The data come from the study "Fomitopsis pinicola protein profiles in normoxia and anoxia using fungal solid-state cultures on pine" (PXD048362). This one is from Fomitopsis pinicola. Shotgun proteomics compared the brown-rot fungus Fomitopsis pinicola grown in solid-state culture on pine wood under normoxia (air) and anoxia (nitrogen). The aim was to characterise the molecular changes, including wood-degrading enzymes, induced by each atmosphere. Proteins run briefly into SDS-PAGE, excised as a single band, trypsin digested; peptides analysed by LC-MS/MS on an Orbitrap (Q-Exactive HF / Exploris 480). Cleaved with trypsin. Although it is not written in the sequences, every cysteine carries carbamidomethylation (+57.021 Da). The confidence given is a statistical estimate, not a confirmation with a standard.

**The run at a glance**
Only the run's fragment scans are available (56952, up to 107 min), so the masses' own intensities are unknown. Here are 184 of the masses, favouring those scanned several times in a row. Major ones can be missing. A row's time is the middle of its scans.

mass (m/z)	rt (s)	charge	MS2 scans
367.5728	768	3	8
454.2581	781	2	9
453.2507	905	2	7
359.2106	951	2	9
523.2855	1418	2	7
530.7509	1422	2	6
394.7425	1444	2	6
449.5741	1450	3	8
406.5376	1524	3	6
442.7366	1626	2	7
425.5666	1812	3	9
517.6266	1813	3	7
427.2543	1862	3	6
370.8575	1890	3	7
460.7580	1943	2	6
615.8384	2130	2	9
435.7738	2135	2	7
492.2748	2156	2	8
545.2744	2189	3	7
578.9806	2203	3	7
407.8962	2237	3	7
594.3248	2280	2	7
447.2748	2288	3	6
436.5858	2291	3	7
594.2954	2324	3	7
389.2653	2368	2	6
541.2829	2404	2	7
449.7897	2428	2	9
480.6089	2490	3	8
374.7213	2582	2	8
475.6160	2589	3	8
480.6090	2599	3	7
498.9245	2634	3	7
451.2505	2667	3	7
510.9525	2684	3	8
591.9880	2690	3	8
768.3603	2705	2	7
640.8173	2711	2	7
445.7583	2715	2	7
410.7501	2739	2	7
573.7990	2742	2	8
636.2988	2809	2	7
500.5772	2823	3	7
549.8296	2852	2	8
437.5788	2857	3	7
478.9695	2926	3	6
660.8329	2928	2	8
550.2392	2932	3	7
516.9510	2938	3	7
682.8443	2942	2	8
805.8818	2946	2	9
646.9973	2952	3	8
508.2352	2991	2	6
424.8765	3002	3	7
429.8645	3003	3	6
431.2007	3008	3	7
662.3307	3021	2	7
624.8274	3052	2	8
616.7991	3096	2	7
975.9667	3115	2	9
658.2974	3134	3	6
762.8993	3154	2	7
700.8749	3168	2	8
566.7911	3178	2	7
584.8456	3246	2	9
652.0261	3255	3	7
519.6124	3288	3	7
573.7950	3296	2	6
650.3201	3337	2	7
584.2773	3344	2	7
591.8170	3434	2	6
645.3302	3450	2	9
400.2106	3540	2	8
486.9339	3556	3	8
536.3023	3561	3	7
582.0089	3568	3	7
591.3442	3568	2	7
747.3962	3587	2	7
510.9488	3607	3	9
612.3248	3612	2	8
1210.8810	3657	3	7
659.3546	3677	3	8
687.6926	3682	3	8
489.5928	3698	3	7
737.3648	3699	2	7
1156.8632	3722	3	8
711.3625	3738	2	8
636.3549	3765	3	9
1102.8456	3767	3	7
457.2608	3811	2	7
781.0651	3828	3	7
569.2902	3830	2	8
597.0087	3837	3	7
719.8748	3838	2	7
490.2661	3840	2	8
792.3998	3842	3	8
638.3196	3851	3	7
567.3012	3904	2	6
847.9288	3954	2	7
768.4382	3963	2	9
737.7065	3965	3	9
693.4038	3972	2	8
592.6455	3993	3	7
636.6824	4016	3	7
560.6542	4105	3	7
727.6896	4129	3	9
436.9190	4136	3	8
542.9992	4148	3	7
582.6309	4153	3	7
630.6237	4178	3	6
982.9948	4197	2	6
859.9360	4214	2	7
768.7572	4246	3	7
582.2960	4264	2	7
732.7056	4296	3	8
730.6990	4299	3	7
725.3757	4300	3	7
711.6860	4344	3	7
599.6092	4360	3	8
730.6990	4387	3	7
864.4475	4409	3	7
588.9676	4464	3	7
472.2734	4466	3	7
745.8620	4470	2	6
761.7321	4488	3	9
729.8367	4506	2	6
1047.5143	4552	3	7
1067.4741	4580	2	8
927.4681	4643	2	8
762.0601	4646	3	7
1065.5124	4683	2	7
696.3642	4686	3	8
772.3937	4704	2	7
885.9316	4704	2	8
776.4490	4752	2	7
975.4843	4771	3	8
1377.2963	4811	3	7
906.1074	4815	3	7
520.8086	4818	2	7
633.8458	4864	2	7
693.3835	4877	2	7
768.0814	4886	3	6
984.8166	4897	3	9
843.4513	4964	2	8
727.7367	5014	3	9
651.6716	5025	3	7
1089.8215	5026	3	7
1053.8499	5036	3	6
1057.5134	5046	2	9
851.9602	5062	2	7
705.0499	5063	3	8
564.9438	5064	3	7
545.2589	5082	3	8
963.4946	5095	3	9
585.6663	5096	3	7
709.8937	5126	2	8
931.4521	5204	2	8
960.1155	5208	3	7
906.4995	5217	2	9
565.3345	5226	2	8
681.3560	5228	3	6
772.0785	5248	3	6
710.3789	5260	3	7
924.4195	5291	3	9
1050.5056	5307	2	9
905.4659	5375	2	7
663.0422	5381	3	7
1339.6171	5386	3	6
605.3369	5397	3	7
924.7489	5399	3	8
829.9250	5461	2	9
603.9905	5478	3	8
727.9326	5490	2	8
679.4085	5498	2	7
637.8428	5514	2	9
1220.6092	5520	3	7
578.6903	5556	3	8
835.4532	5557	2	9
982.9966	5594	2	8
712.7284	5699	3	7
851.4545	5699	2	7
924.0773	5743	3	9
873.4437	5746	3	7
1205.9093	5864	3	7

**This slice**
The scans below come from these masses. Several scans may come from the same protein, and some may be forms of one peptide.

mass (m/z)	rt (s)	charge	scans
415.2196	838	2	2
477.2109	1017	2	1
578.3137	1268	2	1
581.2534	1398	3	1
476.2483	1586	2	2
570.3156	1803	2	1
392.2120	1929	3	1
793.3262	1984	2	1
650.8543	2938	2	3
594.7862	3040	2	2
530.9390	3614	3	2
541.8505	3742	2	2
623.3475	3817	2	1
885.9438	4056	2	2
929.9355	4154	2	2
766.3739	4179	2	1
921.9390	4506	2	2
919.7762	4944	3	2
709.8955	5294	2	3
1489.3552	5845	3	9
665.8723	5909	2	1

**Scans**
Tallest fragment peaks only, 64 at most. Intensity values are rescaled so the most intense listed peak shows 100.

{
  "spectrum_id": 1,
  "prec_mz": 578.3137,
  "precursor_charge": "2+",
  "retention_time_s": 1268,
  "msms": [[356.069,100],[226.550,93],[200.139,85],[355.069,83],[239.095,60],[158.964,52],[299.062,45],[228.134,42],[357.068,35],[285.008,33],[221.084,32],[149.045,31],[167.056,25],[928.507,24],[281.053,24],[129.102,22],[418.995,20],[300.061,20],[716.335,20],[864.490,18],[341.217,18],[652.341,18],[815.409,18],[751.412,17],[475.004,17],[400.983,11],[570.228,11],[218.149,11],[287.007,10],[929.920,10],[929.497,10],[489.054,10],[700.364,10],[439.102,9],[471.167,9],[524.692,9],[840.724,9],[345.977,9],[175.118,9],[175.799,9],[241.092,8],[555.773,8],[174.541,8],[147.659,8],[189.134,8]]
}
Match: NILVGEHM[Oxidation]VK
Certainty: fairly high
Lower-ranked matches: none in contention
Fragment ions:
129.102,y1-H2O
200.139,a2
228.134,b2
341.217,b3
652.341,y6-CH4SO
716.335,y6
751.412,y7-CH4SO
815.409,y7
864.490,y8-CH4SO
928.507,y8

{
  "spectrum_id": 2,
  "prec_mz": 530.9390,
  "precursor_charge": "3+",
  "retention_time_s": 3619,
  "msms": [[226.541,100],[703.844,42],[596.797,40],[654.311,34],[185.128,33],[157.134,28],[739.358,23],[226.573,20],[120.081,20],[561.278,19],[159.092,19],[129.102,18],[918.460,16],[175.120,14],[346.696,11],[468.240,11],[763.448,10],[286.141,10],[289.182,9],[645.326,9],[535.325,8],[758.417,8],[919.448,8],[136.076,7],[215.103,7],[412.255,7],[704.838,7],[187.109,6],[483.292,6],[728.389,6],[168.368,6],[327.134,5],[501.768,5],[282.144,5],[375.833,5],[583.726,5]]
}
Match: LAVDAWGADDRFVR
Certainty: high
Lower-ranked matches: none in contention
Fragment ions:
120.081,imm. F
157.134,a2
159.092,imm. W
175.120,y1
185.128,b2
187.109,internal VD-CO
215.103,internal VD
286.141,internal AVD
289.182,y4(2+)
346.696,y5(2+)
468.240,y8(2+)
561.278,y9(2+)
596.797,y10(2+)
654.311,y11(2+)
703.844,y12(2+)
739.358,y13(2+)

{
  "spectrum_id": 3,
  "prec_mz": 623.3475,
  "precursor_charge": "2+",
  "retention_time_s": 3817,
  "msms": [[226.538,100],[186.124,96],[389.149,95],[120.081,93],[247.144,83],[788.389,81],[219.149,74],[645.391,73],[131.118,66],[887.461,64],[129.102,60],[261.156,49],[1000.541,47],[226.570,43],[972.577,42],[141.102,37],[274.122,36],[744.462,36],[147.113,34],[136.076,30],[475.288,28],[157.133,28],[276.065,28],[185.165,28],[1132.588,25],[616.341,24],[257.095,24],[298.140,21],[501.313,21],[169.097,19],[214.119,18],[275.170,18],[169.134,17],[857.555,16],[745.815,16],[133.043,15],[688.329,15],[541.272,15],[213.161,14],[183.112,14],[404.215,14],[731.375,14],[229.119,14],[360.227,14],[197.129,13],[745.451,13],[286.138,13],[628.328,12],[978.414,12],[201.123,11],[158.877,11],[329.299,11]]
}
Match: LCDLVGITINK
Certainty: high
Lower-ranked matches: none in contention
Fragment ions:
129.102,y1-H2O
133.043,imm. C(cam)
147.113,y1
261.156,y2
274.122,b2
389.149,b3
475.288,y4
645.391,y6
744.462,y7
972.577,y9
Another precursor seems to contribute: FVIVGDDVAVGR (2+, m/z 623.84): b2 247.144, b3 360.227, y5 501.313, y6 616.341, y8 788.389, y9 887.461, y10 1000.541

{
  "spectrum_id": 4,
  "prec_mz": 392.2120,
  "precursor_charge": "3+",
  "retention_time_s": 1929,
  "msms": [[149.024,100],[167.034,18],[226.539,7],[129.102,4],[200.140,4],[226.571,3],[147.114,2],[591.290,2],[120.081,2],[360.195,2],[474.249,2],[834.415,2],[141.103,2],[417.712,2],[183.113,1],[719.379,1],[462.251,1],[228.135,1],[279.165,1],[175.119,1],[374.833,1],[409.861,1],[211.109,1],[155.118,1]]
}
Match: NIIDKETWR
Certainty: fairly high
Lower-ranked matches: none in contention
Fragment ions:
175.119,y1
200.140,a2
211.109,b2-NH3
228.135,b2
360.195,y5(2+)
417.712,y6(2+)
462.251,y3
474.249,y7(2+)
591.290,y4
719.379,y5
834.415,y6

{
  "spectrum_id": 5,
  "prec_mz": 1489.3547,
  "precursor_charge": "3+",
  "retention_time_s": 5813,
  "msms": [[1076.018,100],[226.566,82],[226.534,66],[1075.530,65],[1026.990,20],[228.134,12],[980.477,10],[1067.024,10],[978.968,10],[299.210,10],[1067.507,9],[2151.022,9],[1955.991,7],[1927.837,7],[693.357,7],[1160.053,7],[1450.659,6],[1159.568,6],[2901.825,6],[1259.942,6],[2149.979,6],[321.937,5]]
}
Match: no confident match

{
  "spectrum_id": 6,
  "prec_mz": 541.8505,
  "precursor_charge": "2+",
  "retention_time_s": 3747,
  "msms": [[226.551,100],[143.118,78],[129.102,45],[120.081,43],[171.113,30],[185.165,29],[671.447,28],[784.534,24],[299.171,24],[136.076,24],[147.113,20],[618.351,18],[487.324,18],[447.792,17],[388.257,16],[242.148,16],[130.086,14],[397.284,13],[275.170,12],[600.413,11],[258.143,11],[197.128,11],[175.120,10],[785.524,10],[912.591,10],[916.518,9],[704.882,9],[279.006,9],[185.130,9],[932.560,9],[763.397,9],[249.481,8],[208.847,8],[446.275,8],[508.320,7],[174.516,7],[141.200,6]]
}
Match: AVQLALVLQK
Certainty: high
Lower-ranked matches: none in contention
Fragment ions:
129.102,y1-H2O
130.086,y1-NH3
143.118,a2
147.113,y1
171.113,b2
185.130,internal LA
242.148,internal QL
258.143,y2-NH3
275.170,y2
299.171,b3
388.257,y3
397.284,internal LALV
487.324,y4
600.413,y5
671.447,y6
784.534,y7
912.591,y8

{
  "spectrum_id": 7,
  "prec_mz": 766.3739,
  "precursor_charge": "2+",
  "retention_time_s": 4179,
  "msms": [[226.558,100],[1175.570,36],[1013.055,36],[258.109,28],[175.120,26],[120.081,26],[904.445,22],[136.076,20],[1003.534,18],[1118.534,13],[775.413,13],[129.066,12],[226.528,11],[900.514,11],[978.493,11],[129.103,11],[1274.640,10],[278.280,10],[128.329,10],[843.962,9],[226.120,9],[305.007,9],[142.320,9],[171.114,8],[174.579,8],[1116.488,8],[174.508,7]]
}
Match: AGEVGDVEWSVIDR
Certainty: high
Lower-ranked matches: none in contention
Fragment ions:
129.066,b2
175.120,y1
258.109,b3
775.413,y6
904.445,y7
1003.534,y8
1175.570,y10
1274.640,y11

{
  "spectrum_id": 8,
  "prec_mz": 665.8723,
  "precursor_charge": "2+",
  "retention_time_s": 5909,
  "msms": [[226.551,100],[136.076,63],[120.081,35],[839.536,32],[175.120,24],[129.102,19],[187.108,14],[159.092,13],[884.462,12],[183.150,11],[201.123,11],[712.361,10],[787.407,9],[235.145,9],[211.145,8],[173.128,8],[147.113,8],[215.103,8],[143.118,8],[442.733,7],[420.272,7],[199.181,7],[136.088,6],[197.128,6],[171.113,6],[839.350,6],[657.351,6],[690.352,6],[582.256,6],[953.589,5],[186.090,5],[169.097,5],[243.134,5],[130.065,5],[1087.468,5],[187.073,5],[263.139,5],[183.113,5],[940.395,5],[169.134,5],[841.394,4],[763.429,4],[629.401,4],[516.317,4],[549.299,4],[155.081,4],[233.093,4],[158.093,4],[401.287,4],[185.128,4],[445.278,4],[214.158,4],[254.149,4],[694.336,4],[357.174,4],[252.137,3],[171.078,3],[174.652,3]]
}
Match: DVYNPLLDLIR
Certainty: high
Lower-ranked matches: none in contention
Fragment ions:
136.076,imm. Y
158.093,y1-NH3
175.120,y1
187.108,a2
215.103,b2
401.287,y3
420.272,y7(2+)
516.317,y4
629.401,y5
839.536,y7
953.589,y8

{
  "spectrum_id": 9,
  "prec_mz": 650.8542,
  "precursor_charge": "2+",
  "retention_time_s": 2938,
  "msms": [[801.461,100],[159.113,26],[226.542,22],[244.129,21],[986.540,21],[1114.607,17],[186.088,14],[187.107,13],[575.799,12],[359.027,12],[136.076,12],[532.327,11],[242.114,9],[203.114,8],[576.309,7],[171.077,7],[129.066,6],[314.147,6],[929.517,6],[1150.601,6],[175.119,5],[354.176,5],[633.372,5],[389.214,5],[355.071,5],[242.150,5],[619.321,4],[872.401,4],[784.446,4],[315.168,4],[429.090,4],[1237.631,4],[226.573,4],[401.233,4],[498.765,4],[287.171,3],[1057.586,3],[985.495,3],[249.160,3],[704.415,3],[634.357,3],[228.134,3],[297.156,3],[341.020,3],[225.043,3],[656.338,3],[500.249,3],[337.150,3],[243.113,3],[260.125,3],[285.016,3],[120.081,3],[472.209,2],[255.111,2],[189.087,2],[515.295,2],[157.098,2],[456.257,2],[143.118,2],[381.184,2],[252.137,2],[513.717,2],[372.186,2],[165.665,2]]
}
Match: SVGAGQPATPFLR
Certainty: high
Lower-ranked matches: none in contention
Fragment ions:
120.081,imm. F
129.066,internal GA
157.098,internal VG
159.113,a2
175.119,y1
186.088,internal GQ
187.107,b2
228.134,internal VGA
244.129,b3
287.171,a4
297.156,b4-H2O
314.147,internal GAGQ
315.168,b4
354.176,b5-H2O
372.186,b5
401.233,y7(2+)
456.257,y8-H2O(2+)
500.249,b6
515.295,y4-NH3
532.327,y4
633.372,y5
704.415,y6
784.446,y7-NH3
801.461,y7
929.517,y8
986.540,y9
1057.586,y10
1114.607,y11

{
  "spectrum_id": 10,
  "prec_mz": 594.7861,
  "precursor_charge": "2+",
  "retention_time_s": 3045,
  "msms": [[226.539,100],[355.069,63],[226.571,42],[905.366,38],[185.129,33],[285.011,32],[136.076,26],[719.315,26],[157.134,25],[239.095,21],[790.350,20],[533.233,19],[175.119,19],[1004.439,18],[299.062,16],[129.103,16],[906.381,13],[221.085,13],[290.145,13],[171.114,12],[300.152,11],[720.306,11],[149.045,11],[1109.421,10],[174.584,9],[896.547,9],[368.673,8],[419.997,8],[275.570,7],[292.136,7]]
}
Match: LAVDAWGADDR
Certainty: high
Lower-ranked matches: none in contention
Fragment ions:
157.134,a2
175.119,y1
185.129,b2
290.145,y2
533.233,y5
719.315,y6
790.350,y7
905.366,y8
1004.439,y9

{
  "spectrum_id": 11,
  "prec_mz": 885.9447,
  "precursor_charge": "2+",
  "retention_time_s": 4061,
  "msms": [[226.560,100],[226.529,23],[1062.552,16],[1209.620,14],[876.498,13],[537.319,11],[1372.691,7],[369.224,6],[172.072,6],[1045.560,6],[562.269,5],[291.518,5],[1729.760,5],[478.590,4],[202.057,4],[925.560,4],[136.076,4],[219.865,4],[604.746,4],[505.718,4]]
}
Match: GNINYFGEPLEPAPPR
Certainty: fairly high
Lower-ranked matches: none in contention
Fragment ions:
136.076,imm. Y
172.072,b2
369.224,y3
537.319,y5
562.269,b5
876.498,y8
1062.552,y10
1209.620,y11
1372.691,y12

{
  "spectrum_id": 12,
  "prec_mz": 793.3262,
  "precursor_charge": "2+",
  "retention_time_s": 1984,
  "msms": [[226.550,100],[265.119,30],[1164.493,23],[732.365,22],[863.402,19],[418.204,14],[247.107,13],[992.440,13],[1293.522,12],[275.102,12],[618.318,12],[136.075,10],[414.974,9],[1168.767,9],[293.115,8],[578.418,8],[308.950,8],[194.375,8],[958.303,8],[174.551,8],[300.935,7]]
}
Match: EYEGDEMNSINER
Certainty: high
Lower-ranked matches: none in contention
Fragment ions:
136.075,imm. Y
265.119,a2
275.102,b2-H2O
293.115,b2
418.204,y3
618.318,y5
732.365,y6
863.402,y7
992.440,y8
1164.493,y10
1293.522,y11

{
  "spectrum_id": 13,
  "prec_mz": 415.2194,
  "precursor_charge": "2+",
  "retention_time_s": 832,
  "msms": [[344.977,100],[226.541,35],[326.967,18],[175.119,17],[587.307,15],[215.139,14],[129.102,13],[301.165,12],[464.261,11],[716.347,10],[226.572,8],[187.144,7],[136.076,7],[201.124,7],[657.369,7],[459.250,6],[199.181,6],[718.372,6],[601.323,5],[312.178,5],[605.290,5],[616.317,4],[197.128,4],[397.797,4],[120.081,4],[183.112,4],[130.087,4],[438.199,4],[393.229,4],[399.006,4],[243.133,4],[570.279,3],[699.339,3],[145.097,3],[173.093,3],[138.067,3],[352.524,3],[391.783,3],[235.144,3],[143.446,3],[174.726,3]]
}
Match: EVHAFAR
Certainty: low
Lower-ranked matches: none in contention
Fragment ions:
120.081,imm. F
175.119,y1
201.124,a2
301.165,y5(2+)
393.229,y3
464.261,y4
601.323,y5

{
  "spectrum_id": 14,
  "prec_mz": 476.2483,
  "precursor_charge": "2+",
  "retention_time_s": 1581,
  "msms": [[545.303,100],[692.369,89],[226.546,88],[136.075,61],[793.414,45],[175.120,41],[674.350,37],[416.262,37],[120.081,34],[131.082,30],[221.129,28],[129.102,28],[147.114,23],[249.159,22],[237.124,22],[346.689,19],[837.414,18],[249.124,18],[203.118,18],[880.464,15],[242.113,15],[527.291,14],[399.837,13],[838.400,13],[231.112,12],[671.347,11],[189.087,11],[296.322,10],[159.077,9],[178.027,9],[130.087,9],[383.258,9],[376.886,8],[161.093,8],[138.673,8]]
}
Match: ASTFEQIR
Certainty: high
Lower-ranked matches: none in contention
Fragment ions:
120.081,imm. F
131.082,a2
159.077,b2
161.093,internal ST-CO
175.120,y1
189.087,internal ST
221.129,internal TF-CO
231.112,internal TF-H2O
242.113,b3-H2O
249.124,internal TF
346.689,y5(2+)
416.262,y3
527.291,y4-H2O
545.303,y4
674.350,y5-H2O
692.369,y5
793.414,y6
880.464,y7

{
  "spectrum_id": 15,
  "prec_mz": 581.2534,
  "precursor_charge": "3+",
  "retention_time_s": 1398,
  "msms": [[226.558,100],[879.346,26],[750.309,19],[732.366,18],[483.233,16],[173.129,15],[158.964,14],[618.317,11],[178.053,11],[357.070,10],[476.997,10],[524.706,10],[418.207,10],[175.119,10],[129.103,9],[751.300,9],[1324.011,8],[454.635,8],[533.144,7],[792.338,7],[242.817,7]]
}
Against scan 12, the neutral mass is about 156.10 Da heavier. Shared peaks include that scan's y3, y5 and y6.
Match: REYEGDEMNSINER
Certainty: fairly high
Lower-ranked matches: none in contention
Fragment ions:
175.119,y1
418.207,y3
618.317,y5
732.366,y6
750.309,b6
879.346,b7

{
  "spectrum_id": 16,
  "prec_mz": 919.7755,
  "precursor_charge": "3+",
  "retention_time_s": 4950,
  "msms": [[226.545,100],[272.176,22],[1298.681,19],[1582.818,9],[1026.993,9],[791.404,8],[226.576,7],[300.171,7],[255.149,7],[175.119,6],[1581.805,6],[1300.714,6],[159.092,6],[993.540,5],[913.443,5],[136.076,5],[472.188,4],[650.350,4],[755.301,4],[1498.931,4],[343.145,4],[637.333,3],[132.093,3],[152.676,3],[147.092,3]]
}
Match: WIAGYNPMNEPADPAHSGLVALYDR
Certainty: fairly high
Lower-ranked matches: none in contention
Fragment ions:
136.076,imm. Y
159.092,imm. W
175.119,y1
272.176,a2
300.171,b2
343.145,internal NPM
472.188,internal PMNE
637.333,y5
791.404,y15(2+)
993.540,y9
1026.993,y19(2+)
1298.681,y12
1581.805,y15
1582.818,y15 13C

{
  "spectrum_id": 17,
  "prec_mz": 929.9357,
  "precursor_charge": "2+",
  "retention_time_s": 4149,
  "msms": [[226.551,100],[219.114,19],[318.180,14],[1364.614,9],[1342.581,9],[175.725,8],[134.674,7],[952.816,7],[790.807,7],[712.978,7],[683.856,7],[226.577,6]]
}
Match: FAVLSDQLEM[Oxidation]YQQDR
Certainty: low
Lower-ranked matches: none in contention
Fragment ions:
219.114,b2
318.180,b3
1364.614,y11-CH4SO

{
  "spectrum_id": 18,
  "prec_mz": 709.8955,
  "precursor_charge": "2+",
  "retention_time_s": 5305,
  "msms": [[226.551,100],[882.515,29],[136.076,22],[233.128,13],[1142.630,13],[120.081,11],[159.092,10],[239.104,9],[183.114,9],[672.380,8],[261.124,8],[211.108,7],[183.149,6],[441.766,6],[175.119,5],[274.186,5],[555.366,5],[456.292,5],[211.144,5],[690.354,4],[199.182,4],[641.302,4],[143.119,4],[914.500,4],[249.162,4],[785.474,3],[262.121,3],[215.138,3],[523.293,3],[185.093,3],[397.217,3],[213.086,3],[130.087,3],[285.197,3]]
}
Match: LYPYPIWTLPR
Certainty: high
Lower-ranked matches: none in contention
Fragment ions:
136.076,imm. Y
159.092,imm. W
175.119,y1
249.162,a2
441.766,y7(2+)
523.293,y8(2+)
672.380,y5
882.515,y7
1142.630,y9

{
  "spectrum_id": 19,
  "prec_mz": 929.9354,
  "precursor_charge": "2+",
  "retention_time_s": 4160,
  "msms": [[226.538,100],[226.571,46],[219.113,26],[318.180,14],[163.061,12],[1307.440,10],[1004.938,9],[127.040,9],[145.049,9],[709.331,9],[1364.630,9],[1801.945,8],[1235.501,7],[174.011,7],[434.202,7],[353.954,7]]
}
Match: FAVLSDQLEM[Oxidation]YQQDR
Certainty: low
Lower-ranked matches: none in contention
Fragment ions:
219.113,b2
318.180,b3
709.331,y5

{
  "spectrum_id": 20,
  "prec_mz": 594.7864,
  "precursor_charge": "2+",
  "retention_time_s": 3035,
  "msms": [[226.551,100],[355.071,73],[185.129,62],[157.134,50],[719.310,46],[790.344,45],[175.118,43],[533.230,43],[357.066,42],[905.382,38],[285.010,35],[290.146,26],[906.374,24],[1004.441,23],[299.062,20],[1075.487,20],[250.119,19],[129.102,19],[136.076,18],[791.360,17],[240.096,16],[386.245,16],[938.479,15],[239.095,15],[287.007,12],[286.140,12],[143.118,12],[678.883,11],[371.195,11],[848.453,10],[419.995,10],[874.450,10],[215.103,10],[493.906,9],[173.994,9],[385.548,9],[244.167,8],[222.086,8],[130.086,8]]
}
The same precursor as scan 10 and at about the same time. The peaks in common include scan 10's b2, y1, y2, y5, y6, y7, y8 and y9.
Match: LAVDAWGADDR
Certainty: high
Lower-ranked matches: none in contention
Fragment ions:
157.134,a2
175.118,y1
185.129,b2
215.103,internal VD
286.140,internal AVD
290.146,y2
533.230,y5
719.310,y6
790.344,y7
905.382,y8
1004.441,y9
1075.487,y10

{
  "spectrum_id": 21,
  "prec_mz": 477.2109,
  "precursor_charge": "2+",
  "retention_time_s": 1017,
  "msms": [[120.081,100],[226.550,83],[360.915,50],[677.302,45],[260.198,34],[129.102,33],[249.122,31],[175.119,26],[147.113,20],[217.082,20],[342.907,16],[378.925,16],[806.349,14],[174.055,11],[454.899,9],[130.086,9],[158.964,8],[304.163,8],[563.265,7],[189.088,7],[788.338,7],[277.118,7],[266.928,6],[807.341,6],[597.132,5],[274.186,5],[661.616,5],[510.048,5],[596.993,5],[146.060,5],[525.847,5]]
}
Match: FENCVER
Certainty: high
Lower-ranked matches: none in contention
Fragment ions:
120.081,imm. F
175.119,y1
249.122,a2
277.118,b2
304.163,y2
563.265,y4
677.302,y5
788.338,y6-H2O
806.349,y6

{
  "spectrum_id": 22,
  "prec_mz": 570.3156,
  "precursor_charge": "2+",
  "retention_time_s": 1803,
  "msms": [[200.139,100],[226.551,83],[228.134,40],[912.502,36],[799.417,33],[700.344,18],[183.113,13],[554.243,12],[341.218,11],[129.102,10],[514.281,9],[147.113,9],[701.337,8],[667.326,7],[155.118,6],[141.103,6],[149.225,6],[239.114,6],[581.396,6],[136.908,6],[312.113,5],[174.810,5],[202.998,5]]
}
Relative to scan 1, the neutral mass is about 16.00 Da lighter. Recurring here: that scan's b2 and b3. Moved by the same mass: scan 1's y6 to 700.344, y7 to 799.417, y8 to 912.502.
Match: NILVGEHMVK
Certainty: high
Lower-ranked matches: none in contention
Fragment ions:
129.102,y1-H2O
147.113,y1
200.139,a2
228.134,b2
341.218,b3
514.281,y4
700.344,y6
799.417,y7
912.502,y8

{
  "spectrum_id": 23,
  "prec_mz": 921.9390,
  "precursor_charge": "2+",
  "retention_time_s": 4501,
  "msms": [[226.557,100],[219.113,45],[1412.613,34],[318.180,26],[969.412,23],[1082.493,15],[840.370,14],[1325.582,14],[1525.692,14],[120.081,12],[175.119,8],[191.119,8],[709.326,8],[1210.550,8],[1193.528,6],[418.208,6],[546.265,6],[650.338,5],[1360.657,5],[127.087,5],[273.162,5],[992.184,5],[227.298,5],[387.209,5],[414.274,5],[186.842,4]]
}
Match: FAVLSDQLEMYQQDR
Certainty: high
Lower-ranked matches: none in contention
Fragment ions:
120.081,imm. F
175.119,y1
191.119,a2
219.113,b2
318.180,b3
418.208,y3
546.265,y4
709.326,y5
840.370,y6
969.412,y7
1082.493,y8
1193.528,y9-NH3
1210.550,y9
1325.582,y10
1412.613,y11
1525.692,y12

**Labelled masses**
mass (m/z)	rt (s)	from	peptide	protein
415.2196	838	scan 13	EVHAFAR (uncertain)	Serine hydroxymethyltransferase (S8FG54), if the peptide is right
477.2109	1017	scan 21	FENCVER	Glycoside hydrolase family 5 domain-containing protein (S8ECE4)
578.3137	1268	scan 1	NILVGEHM[Oxidation]VK	Glycoside hydrolase family 5 domain-containing protein (S8ECE4)
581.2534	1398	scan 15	REYEGDEMNSINER	Glycoside hydrolase family 5 domain-containing protein (S8ECE4)
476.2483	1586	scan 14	ASTFEQIR	Uncharacterized protein (S8E824)
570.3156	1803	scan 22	NILVGEHMVK	Glycoside hydrolase family 5 domain-containing protein (S8ECE4)
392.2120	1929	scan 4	NIIDKETWR	Serine hydroxymethyltransferase (S8FG54)
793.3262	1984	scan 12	EYEGDEMNSINER	Glycoside hydrolase family 5 domain-containing protein (S8ECE4)
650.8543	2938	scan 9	SVGAGQPATPFLR	Uncharacterized protein (S8E824)
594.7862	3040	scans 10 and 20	LAVDAWGADDR	Glycoside hydrolase family 5 domain-containing protein (S8ECE4)
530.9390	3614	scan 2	LAVDAWGADDRFVR	Glycoside hydrolase family 5 domain-containing protein (S8ECE4)
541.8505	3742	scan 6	AVQLALVLQK	Serine hydroxymethyltransferase (S8FG54)
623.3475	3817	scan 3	LCDLVGITINK	Serine hydroxymethyltransferase (S8FG54)
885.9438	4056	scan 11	GNINYFGEPLEPAPPR	Uncharacterized protein (S8E824)
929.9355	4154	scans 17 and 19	FAVLSDQLEM[Oxidation]YQQDR (uncertain)	Glycoside hydrolase family 5 domain-containing protein (S8ECE4), if the peptide is right
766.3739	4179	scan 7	AGEVGDVEWSVIDR	Ferrochelatase (S8DP44)
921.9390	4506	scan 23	FAVLSDQLEMYQQDR	Glycoside hydrolase family 5 domain-containing protein (S8ECE4)
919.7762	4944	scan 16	WIAGYNPMNEPADPAHSGLVALYDR	Glycoside hydrolase family 5 domain-containing protein (S8ECE4)
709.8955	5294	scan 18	LYPYPIWTLPR	Glycoside hydrolase family 5 domain-containing protein (S8ECE4)
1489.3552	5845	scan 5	no label	-
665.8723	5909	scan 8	DVYNPLLDLIR	Glycoside hydrolase family 5 domain-containing protein (S8ECE4)

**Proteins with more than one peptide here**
- Scans 1, 2, 8, 10, 12, 15, 16, 18, 20, 21, 22 and 23: 10 peptides of Glycoside hydrolase family 5 domain-containing protein (FOMPIDRAFT_139258, S8ECE4, Fomitopsis schrenkii). These scans cover residues 183-207, 305-318, 320-334, 373-397, 408-418, 426-435 and 458-464 of its 481 residues. Scans 17 and 19 may belong here too.
- Scans 3, 4 and 6: 3 peptides of Serine hydroxymethyltransferase (FOMPIDRAFT_1166487, S8FG54, Fomitopsis schrenkii). These scans cover residues 24-32, 356-366 and 408-417 of its 478 residues. Scan 13 may belong here too.
- Scans 9, 11 and 14: 3 peptides of Uncharacterized protein (FOMPIDRAFT_46921, S8E824, Fomitopsis schrenkii). These scans cover residues 23-51 and 221-228 of its 242 residues.